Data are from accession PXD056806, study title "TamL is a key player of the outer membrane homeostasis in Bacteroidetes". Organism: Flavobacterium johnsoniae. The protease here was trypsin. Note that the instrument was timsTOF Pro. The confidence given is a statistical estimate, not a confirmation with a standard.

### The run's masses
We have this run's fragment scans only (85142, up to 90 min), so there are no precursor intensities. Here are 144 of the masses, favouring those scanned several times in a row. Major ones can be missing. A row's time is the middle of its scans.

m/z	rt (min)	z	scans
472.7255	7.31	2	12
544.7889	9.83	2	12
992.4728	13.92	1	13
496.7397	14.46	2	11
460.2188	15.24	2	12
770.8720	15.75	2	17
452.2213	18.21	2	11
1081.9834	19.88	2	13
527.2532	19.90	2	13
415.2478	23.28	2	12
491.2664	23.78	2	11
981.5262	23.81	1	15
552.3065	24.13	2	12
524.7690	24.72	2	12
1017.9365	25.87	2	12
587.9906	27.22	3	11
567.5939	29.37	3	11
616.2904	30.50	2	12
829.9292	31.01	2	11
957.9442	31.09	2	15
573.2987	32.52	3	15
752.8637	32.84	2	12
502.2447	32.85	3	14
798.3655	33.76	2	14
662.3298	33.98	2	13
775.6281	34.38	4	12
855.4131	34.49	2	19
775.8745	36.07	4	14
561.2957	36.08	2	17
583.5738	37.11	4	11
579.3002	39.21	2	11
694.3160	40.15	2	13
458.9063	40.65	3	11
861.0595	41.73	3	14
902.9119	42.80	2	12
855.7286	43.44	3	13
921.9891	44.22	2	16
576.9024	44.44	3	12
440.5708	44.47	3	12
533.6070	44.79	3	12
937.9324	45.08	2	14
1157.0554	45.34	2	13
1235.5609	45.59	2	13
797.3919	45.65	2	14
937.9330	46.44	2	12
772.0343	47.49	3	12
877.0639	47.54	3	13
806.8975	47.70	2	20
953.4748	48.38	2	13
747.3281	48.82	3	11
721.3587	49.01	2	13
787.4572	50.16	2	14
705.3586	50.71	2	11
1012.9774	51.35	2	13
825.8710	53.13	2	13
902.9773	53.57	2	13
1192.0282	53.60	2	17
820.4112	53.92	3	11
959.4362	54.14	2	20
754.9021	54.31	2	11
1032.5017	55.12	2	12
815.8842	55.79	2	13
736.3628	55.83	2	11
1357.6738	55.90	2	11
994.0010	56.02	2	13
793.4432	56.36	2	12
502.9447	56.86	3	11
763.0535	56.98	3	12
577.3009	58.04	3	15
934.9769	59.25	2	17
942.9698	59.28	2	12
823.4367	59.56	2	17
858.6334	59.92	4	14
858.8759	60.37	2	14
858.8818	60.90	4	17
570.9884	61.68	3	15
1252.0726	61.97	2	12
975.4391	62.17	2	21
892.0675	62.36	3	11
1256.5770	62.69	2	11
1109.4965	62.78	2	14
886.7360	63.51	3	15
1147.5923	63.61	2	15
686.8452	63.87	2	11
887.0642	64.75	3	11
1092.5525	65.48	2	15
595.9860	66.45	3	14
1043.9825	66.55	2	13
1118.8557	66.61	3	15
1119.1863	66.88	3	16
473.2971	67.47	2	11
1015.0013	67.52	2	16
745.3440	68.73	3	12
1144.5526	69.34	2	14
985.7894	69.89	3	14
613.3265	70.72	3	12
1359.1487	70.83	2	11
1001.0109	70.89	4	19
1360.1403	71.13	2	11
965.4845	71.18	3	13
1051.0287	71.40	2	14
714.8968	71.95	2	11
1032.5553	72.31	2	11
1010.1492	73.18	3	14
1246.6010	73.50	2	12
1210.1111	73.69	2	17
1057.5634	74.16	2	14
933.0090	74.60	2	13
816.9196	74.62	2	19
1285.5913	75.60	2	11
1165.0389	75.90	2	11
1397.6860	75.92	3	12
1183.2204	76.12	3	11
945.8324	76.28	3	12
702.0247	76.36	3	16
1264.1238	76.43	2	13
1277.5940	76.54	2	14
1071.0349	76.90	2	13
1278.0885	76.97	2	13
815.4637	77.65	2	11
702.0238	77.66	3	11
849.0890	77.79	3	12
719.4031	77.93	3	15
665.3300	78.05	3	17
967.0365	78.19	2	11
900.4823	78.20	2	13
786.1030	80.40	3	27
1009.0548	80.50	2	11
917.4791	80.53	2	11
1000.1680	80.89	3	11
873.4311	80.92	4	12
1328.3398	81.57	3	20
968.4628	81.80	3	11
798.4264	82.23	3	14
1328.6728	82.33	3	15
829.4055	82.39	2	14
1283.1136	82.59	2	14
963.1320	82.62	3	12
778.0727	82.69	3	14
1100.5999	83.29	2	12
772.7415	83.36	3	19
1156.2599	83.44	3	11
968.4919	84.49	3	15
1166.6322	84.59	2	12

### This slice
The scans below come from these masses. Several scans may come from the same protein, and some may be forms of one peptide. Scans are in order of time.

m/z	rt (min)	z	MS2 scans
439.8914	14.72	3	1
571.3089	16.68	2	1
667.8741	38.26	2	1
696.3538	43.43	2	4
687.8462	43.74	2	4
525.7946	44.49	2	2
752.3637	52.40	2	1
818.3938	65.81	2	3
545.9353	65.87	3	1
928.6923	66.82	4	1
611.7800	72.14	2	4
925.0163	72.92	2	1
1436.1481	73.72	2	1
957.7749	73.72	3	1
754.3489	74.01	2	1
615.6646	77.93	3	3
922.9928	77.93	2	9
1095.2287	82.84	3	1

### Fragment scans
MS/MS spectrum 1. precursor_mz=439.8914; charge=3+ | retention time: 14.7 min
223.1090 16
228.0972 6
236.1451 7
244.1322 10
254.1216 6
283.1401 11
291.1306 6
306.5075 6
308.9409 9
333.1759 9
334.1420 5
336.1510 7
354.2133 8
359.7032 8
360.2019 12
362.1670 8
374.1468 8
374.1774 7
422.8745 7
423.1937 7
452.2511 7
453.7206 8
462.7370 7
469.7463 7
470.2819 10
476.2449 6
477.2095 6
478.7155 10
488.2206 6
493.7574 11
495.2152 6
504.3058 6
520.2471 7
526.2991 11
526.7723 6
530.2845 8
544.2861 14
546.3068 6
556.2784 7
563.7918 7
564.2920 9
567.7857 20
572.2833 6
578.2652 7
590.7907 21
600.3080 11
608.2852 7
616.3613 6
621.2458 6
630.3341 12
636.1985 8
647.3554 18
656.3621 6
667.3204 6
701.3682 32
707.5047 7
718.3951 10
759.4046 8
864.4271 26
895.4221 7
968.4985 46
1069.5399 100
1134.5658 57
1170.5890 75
First choice: FTTSYATTNRR
Est. probability: 0.99
Assignments:
y4+: 546.31
y5+: 647.36
y6+: 718.40
y6++: 359.70
y8+: 968.50
y9+: 1069.54
y10+: 1170.59
b10++: 572.28
y5-NH3+: 630.33
y6-NH3+: 701.37
y7-NH3+: 864.43
y8-NH3++: 476.24

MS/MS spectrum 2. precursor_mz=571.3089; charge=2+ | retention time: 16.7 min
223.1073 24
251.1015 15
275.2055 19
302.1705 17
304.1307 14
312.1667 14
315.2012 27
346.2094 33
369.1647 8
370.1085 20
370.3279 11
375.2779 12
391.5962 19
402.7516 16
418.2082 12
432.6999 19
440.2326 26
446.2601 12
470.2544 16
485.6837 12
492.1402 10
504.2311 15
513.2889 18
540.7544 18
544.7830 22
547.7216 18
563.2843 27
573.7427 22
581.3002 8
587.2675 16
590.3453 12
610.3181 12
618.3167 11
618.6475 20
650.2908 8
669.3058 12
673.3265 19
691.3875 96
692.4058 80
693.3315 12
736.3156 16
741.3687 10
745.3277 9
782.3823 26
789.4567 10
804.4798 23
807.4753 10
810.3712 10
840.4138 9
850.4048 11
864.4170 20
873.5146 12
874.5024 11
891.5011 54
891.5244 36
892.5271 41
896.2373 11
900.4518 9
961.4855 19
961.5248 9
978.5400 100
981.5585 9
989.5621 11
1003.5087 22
First choice: YSSITDTVKK
Est. probability: 0.99
Assignments:
y2+: 275.21
y5+: 590.35
y6+: 691.39
y6++: 346.21
y7+: 804.48
y7++: 402.75
y8+: 891.52
y8++: 446.26
y9+: 978.54
b2+: 251.10
y8-H2O+: 873.51
y8-NH3+: 874.50
y9-NH3+: 961.52
a2+: 223.11
internal-SIT: 302.17
y8+ iso1: 892.53

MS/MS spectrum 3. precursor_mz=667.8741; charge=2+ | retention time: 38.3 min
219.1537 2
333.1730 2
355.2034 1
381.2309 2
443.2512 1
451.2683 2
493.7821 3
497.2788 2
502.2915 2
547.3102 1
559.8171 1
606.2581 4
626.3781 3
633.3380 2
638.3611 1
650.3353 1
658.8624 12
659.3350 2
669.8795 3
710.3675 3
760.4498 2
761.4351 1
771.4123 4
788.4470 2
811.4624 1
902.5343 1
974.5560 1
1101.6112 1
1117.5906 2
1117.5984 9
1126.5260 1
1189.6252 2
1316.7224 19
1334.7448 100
First choice: QRLQVYLTDAK
Est. probability: 0.99
Assignments:
y3+: 333.17
y5+: 547.31
y6+: 710.37
b6+: 788.45
b7++: 451.27
b9+: 1117.60
b3-NH3+: 381.23
b6-NH3+: 771.41
a6+: 760.45
prec-H2O++: 658.86
prec+: 1334.74

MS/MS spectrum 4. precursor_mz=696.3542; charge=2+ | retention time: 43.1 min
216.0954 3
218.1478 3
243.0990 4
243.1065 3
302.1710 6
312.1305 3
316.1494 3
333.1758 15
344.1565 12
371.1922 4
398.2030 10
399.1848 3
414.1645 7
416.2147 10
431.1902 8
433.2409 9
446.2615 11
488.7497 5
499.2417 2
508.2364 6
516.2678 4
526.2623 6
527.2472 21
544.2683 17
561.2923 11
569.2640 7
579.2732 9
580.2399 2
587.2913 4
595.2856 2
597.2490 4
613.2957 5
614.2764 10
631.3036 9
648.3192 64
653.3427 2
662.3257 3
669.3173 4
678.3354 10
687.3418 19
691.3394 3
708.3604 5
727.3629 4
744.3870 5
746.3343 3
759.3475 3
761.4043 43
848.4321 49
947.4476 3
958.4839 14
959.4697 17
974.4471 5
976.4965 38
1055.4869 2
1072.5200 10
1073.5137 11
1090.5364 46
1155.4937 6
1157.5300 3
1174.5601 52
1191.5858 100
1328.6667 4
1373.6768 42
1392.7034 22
First choice: SITNQSLSDLDAK
Est. probability: 0.99
Assignments:
y2+: 218.15
y3+: 333.18
y4+: 446.26
y5+: 561.29
y6+: 648.32
y7+: 761.40
y8+: 848.43
y9+: 976.50
y9++: 488.75
y10+: 1090.54
y11+: 1191.59
b3+: 302.17
b4+: 416.21
b5+: 544.27
b6+: 631.30
b7+: 744.39
b11+: 1174.56
y3-NH3+: 316.15
y9-H2O+: 958.48
y9-NH3+: 959.47
y10-H2O+: 1072.52
y10-NH3+: 1073.51
y11-H2O++: 587.29
b4-H2O+: 398.20
b4-NH3+: 399.18
b5-H2O+: 526.26
b5-NH3+: 527.25
b6-H2O+: 613.30
b6-NH3+: 614.28
b7-NH3+: 727.36
b11-NH3+: 1157.53
prec-H2O++: 687.34
internal-TN: 216.10
internal-NQ: 243.11
internal-TNQ: 344.16
internal-TNQS: 431.19

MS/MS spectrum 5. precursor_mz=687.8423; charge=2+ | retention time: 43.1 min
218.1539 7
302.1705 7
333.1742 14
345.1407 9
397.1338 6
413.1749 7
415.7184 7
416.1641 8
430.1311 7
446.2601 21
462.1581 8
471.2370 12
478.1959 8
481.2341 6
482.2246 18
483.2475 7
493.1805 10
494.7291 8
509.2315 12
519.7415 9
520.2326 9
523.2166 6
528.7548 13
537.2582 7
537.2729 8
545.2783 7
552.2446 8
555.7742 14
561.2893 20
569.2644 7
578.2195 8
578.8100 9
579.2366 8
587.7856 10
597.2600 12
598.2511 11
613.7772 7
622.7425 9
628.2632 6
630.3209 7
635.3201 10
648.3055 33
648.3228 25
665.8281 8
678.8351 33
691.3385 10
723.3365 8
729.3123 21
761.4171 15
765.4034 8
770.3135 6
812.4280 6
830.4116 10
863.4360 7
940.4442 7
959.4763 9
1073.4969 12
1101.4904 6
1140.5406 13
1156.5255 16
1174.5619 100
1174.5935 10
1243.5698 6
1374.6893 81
First choice: SITN(-nh3)QSLSDLDAK
Est. probability: 0.40
Other candidates: SITNQ(-nh3)SLSDLDAK, probability 0.35
Assignments (top candidate):
y2+: 218.15
y3+: 333.17
y4+: 446.26
y5+: 561.29
y6+: 648.32
y7+: 761.42
y10+: 1073.50
y10++: 537.26
y11+: 1174.56
y11++: 587.79
b3+: 302.17
y6-H2O+: 630.32
y8-H2O+: 830.41
y8-H2O++: 415.72
y9-NH3+: 959.48
y10-NH3++: 528.75
y11-H2O+: 1156.53
y12-H2O++: 635.32
b5-H2O+: 509.23
b6-NH3+: 597.26
prec-H2O++: 678.84

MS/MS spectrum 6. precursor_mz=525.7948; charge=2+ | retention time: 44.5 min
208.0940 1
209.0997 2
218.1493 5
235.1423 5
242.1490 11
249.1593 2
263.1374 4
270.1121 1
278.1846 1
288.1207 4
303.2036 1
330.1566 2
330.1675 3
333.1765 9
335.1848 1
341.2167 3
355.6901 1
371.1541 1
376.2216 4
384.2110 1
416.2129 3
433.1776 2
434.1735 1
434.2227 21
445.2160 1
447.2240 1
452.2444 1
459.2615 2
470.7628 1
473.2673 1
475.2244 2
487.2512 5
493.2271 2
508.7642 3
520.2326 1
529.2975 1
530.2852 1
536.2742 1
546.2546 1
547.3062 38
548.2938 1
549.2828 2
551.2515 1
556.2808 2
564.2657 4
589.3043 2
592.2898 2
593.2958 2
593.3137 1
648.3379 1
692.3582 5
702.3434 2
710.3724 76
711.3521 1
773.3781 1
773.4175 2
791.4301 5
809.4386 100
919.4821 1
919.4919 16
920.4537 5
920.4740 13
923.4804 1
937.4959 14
Compared with scan 3, the neutral mass is about 284.16 Da lighter. The peaks in common include that scan's y3+, y5+ and y6+.
First choice: LQVYLTDAK
Est. probability: 0.99
Assignments:
y2+: 218.15
y3+: 333.18
y4+: 434.22
y5+: 547.31
y6+: 710.37
y6++: 355.69
y7+: 809.44
y8+: 937.50
b2+: 242.15
b3+: 341.22
y4-H2O+: 416.21
y4-NH3++: 209.10
y5-H2O+: 529.30
y5-NH3+: 530.29
y6-H2O+: 692.36
y7-H2O+: 791.43
y8-H2O+: 919.49
y8-NH3+: 920.47
b4-NH3+: 487.25
internal-VY-CO: 235.14
internal-VY: 263.14
internal-TDA: 288.12
internal-LTD: 330.17
internal-VYL: 376.22
internal-YLTD: 493.23

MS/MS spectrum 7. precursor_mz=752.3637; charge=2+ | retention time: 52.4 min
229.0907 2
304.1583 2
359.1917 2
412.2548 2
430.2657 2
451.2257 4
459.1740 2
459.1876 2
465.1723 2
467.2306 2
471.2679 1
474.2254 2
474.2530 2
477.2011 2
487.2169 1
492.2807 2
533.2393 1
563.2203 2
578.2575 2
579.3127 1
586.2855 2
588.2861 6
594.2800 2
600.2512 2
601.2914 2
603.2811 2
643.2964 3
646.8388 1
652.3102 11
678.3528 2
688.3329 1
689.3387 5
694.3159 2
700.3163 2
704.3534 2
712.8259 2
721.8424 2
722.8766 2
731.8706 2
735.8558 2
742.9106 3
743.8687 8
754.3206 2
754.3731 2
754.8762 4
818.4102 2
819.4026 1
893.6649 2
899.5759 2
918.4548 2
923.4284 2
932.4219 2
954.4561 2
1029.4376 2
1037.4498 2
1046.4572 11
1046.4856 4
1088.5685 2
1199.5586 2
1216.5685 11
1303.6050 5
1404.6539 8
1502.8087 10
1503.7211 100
First choice: VTSGINDQTHFER
Est. probability: 0.99
Assignments:
y2+: 304.16
y3+: 451.23
y4+: 588.29
y5+: 689.34
y7+: 932.42
y8+: 1046.46
y10+: 1216.57
y11+: 1303.61
y11++: 652.31
y12+: 1404.65
y8-NH3+: 1029.44
y10-NH3+: 1199.56
y11-H2O++: 643.30
y12-NH3++: 694.32
prec+: 1503.72
internal-TSGI: 359.19

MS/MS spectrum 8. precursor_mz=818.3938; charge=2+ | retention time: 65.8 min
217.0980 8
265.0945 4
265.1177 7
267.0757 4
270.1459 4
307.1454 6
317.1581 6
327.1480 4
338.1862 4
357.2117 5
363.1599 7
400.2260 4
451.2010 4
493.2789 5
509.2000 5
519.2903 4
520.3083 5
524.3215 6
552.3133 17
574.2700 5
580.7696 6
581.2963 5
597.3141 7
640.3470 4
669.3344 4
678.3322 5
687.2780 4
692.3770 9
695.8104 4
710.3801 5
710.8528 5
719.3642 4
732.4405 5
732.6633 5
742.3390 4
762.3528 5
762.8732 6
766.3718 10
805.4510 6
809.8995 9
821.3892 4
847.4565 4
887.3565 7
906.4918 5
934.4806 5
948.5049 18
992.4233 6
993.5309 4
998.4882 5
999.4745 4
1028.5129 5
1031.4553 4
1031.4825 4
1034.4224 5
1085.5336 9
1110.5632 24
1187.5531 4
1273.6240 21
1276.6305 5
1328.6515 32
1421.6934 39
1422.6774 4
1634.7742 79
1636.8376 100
First choice: NTFYYTNYFFKK
Est. probability: 0.90
Assignments:
y8+: 1110.56
y9+: 1273.62
y10++: 710.85
b3+: 363.16
y4-NH3+: 552.31
b4-NH3+: 509.20
b7-NH3+: 887.36

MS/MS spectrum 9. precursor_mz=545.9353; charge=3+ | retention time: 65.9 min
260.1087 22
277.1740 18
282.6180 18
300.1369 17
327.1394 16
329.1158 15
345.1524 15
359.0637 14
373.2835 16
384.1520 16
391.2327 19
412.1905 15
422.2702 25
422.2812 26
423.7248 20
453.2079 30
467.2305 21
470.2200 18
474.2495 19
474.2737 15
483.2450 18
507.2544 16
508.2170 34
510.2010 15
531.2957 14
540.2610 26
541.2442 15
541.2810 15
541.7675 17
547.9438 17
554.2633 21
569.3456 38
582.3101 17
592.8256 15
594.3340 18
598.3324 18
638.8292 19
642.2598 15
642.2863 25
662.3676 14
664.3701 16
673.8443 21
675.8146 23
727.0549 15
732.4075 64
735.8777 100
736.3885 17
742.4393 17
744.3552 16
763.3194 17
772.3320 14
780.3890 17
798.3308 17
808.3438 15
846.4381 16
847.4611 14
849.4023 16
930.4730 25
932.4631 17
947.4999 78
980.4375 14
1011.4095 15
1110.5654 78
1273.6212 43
First choice: NTFYYTNYFFKK
Est. probability: 0.99
Assignments:
y3+: 422.28
y4+: 569.35
y5+: 732.41
y6+: 846.44
y6++: 423.72
y7+: 947.50
y7++: 474.25
y8+: 1110.57
y9+: 1273.62
y7-NH3+: 930.47
b3-H2O+: 345.15
b4-H2O+: 508.22
b6-H2O+: 772.33
prec-NH3+++: 540.26

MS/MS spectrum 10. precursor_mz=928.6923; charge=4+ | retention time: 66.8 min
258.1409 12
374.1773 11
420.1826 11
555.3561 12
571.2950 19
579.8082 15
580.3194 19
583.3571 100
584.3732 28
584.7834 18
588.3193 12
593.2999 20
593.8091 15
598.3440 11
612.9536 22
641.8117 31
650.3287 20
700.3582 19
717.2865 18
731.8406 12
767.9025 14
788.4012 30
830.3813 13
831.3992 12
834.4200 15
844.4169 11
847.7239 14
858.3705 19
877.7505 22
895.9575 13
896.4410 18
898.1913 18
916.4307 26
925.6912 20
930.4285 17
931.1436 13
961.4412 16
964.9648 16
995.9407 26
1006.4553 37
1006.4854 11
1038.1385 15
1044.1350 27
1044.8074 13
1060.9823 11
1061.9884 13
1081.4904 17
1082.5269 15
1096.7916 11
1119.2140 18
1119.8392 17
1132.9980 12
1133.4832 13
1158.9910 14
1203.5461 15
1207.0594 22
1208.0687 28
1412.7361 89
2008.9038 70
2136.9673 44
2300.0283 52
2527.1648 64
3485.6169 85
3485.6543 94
First choice: NINKLPNNNYNLYQSSYVEYNWSNNFKNEK
Est. probability: 0.90
Assignments:
y15++: 961.44
y16+: 2008.90
y17+: 2136.97
y18+: 2300.03
y19++: 1207.06
y20+: 2527.16
y26+++: 1081.49
b5+: 583.36
b10++: 593.30
b11++: 650.33
b12+: 1412.74
b13++: 788.40
y16-H2O++: 995.94
b11-NH3++: 641.81
b20-NH3++: 1208.07

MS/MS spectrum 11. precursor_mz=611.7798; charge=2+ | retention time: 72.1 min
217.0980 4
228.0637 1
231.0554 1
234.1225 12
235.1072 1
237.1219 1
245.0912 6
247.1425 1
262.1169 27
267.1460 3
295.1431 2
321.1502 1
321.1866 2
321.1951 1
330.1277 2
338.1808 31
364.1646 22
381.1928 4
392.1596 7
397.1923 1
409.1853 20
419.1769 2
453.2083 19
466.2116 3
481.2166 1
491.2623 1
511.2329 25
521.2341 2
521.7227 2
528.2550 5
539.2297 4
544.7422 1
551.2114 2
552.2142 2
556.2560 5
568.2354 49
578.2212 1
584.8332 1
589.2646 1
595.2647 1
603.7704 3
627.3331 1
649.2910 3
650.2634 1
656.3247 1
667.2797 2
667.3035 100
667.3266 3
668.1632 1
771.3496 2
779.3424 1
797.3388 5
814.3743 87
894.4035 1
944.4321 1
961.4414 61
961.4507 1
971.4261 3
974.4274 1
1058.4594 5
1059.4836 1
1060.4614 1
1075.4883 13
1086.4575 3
First choice: FNFFVDDYR
Est. probability: 0.99
Assignments:
y2+: 338.18
y3+: 453.21
y4+: 568.24
y5+: 667.30
y6+: 814.37
y7+: 961.44
y7++: 481.22
y8+: 1075.49
b2+: 262.12
b3+: 409.19
b4+: 556.26
y2-NH3+: 321.15
y4-NH3+: 551.21
y5-H2O+: 649.29
y6-NH3+: 797.34
y8-NH3+: 1058.46
b2-NH3+: 245.09
b3-NH3+: 392.16
b4-NH3+: 539.23
a2+: 234.12
a3+: 381.19
internal-FV: 247.14
internal-FF: 295.14
internal-VDD: 330.13

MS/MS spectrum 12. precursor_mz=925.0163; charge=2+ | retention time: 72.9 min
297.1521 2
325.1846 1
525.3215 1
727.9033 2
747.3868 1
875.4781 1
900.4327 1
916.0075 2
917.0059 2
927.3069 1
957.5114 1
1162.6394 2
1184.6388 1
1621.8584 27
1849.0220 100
First choice: VKPAQYGNVINYLEIK
Est. probability: 0.90
Assignments:
y10+: 1162.64
y14+: 1621.86
y15++: 875.48
b9+: 957.51
b11+: 1184.64
prec-H2O++: 916.01
prec+: 1849.02

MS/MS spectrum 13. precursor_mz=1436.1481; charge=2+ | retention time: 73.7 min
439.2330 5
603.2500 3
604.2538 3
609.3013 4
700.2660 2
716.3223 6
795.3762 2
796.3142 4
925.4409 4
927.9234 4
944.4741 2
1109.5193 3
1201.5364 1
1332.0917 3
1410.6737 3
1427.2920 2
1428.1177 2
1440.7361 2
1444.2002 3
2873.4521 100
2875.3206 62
First choice: LPNNNYNLYQSSYVEYNWSNNFK
Est. probability: 0.60
Assignments:
y5+: 609.30
y6+: 795.38
y9+: 1201.54
b4+: 439.23
b6+: 716.32
b8-H2O+: 925.44

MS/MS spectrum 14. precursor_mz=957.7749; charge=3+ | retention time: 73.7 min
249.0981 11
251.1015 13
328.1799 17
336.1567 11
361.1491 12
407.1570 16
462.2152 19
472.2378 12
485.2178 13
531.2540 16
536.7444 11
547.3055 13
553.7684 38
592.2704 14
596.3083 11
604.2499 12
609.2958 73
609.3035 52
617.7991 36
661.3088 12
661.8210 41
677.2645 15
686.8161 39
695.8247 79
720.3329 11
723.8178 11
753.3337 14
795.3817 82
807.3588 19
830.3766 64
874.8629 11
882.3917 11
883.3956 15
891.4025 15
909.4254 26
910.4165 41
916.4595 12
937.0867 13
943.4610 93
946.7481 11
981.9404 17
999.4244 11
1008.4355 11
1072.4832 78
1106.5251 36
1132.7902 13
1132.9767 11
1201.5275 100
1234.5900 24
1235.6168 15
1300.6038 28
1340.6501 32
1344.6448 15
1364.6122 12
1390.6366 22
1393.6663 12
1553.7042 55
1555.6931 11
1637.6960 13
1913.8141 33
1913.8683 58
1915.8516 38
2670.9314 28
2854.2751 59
First choice: LPNNNYNLYQSSYVEYNWSNNFK
Est. probability: 0.90
Assignments:
y5+: 609.30
y6+: 795.38
y7+: 909.43
y8+: 1072.48
y8++: 536.74
y9+: 1201.53
y10+: 1300.60
y13+: 1637.70
y14++: 883.40
b7+: 830.38
b8+: 943.46
b9+: 1106.53
b10+: 1234.59
y5-NH3+: 592.27
y7-H2O+: 891.40
y11-NH3++: 723.82
b12-H2O+: 1390.64
b13-H2O+: 1553.70
internal-SY: 251.10
internal-EYN: 407.16

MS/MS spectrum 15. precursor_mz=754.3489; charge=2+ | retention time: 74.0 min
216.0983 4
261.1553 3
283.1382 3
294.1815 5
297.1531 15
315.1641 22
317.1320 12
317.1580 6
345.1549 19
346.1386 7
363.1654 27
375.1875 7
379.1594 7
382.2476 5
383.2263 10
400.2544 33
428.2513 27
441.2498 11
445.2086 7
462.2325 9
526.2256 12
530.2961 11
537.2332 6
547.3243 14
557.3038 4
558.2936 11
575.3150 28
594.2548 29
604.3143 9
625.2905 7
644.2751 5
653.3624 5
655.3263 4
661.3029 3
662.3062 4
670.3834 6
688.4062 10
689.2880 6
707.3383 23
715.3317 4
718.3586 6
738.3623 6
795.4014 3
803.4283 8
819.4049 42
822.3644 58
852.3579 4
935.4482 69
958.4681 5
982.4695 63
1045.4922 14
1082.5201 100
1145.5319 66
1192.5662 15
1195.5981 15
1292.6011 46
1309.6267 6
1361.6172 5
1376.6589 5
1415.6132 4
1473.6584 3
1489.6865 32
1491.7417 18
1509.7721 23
Against scan 8, the neutral mass is about 128.09 Da lighter. Shared peaks include that scan's b3+. Shifted by that mass: scan 8's y8+ to 982.47 (y7+ here), y9+ to 1145.53 (y8+ here).
First choice: NTFYYTNYFFK
Est. probability: 0.99
Assignments:
y2+: 294.18
y3+: 441.25
y4+: 604.31
y5+: 718.36
y6+: 819.40
y7+: 982.47
y8+: 1145.53
y9+: 1292.60
b2+: 216.10
b3+: 363.17
b4+: 526.23
b5+: 689.29
b3-H2O+: 345.15
b3-NH3+: 346.14
a5+: 661.30
internal-YTN: 379.16

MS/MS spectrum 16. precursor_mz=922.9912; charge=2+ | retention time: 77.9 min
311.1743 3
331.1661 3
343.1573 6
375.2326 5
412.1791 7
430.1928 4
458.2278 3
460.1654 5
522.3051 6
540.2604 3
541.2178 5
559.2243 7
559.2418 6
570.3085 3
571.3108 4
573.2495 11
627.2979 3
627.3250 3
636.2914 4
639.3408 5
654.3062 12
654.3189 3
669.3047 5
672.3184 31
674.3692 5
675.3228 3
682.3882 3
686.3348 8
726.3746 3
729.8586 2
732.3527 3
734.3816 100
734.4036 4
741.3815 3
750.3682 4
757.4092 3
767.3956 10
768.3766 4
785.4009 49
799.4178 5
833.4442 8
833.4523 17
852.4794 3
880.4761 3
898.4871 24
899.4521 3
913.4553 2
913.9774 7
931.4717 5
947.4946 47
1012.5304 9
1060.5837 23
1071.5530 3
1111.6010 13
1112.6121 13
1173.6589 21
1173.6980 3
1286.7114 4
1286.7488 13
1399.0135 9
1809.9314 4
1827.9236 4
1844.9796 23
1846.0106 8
First choice: VDQSELILNVPDFVTR
Est. probability: 0.99
Assignments:
y3+: 375.23
y4+: 522.31
y6+: 734.38
y7+: 833.45
y8+: 947.49
y9+: 1060.58
y10+: 1173.66
y11+: 1286.75
b3+: 343.16
b4+: 430.19
b5+: 559.24
b6+: 672.32
b7+: 785.40
b8+: 898.49
b9+: 1012.53
b10+: 1111.60
b4-H2O+: 412.18
b5-H2O+: 541.22
b6-H2O+: 654.31
b7-H2O+: 767.40
b7-NH3+: 768.38
b8-H2O+: 880.48
a7+: 757.41
prec-H2O++: 913.98
prec+: 1844.98
internal-QSEL: 458.23
internal-DQSE: 460.17
b10+ iso1: 1112.61

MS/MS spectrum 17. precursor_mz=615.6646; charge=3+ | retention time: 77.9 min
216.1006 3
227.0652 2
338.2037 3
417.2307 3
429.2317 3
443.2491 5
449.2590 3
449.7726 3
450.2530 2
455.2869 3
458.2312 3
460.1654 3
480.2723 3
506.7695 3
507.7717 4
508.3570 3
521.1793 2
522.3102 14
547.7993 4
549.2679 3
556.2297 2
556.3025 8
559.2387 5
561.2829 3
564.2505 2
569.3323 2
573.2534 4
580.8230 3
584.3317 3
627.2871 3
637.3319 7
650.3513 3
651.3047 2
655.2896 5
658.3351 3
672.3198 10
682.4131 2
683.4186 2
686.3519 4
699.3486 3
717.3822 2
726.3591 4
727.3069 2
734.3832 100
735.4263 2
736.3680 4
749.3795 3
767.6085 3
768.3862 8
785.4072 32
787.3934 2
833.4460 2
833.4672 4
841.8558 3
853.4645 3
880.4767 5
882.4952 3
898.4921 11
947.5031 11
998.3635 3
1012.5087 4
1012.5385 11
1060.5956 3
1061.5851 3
The same neutral mass as scan 16, in a different charge state and at about the same time. The peaks in common include that scan's b7+, b8+, b9+, y4+, y6+, y7+, y8+ and y9+.
First choice: VDQSELILNVPDFVTR
Est. probability: 0.99
Assignments:
y4+: 522.31
y5+: 637.33
y6+: 734.38
y7+: 833.45
y7++: 417.23
y8+: 947.50
y9+: 1060.60
b5+: 559.24
b6+: 672.32
b7+: 785.41
b8+: 898.49
b9+: 1012.54
b6-NH3+: 655.29
b7-NH3+: 768.39
b8-H2O+: 880.48
internal-QS: 216.10
internal-SELI: 443.25

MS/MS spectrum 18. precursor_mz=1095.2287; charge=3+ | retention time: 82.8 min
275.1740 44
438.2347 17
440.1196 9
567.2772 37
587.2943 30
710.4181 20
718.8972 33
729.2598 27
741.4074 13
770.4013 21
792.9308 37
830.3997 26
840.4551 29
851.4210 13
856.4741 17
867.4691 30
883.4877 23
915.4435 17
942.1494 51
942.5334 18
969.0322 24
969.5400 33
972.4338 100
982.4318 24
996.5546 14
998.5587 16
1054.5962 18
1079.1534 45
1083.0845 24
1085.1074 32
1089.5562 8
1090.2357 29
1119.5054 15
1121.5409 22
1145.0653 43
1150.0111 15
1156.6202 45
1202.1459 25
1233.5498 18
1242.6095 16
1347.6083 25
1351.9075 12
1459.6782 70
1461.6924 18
First choice: ILIDASGNVIPDNLFLQINNFGGQYEYQK
Est. probability: 0.90
Assignments:
y2+: 275.17
y3+: 438.23
y4+: 567.28
y8+: 972.43
y9+: 1119.51
y10+: 1233.55
y11+: 1347.61
y14++: 851.42
b9+: 883.49
b10+: 996.55
prec-NH3+++: 1089.56

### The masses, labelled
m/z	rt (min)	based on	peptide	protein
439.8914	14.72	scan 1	FTTSYATTNRR	Porin (A5FIK3)
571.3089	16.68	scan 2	YSSITDTVKK	Porin (A5FIK3)
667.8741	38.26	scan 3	QRLQVYLTDAK	Porin (A5FIK3)
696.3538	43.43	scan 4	SITNQSLSDLDAK	Porin (A5FIK3)
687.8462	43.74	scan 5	SITN(-nh3)QSLSDLDAK (only a guess)	Porin (A5FIK3), if the peptide is right
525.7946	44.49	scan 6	LQVYLTDAK	Porin (A5FIK3)
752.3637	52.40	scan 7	VTSGINDQTHFER	Porin (A5FIK3)
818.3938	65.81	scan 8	NTFYYTNYFFKK	Porin (A5FIK3)
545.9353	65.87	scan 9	NTFYYTNYFFKK	Porin (A5FIK3)
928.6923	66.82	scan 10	NINKLPNNNYNLYQSSYVEYNWSNNFKNEK	Porin (A5FIK3)
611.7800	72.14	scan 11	FNFFVDDYR	Porin (A5FIK3)
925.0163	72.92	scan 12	VKPAQYGNVINYLEIK	Porin (A5FIK3)
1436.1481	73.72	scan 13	LPNNNYNLYQSSYVEYNWSNNFK (uncertain)	Porin (A5FIK3), if the peptide is right
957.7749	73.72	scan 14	LPNNNYNLYQSSYVEYNWSNNFK	Porin (A5FIK3)
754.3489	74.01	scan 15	NTFYYTNYFFK	Porin (A5FIK3)
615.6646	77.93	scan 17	VDQSELILNVPDFVTR	Porin (A5FIK3)
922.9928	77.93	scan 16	VDQSELILNVPDFVTR	Porin (A5FIK3)
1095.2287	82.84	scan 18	ILIDASGNVIPDNLFLQINNFGGQYEYQK	Porin (A5FIK3)

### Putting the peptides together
- Scans 1, 2, 3, 4, 6, 7, 8, 9, 10, 11, 12, 14, 15, 16, 17 and 18: 14 peptides of Porin (Fjoh_1926, A5FIK3). These scans cover residues 34-43, 192-202, 239-249, 313-325, 342-350, 358-386, 398-410, 427-456, 500-515 and 536-563 of its 657 residues. Scans 5 and 13 may belong here too.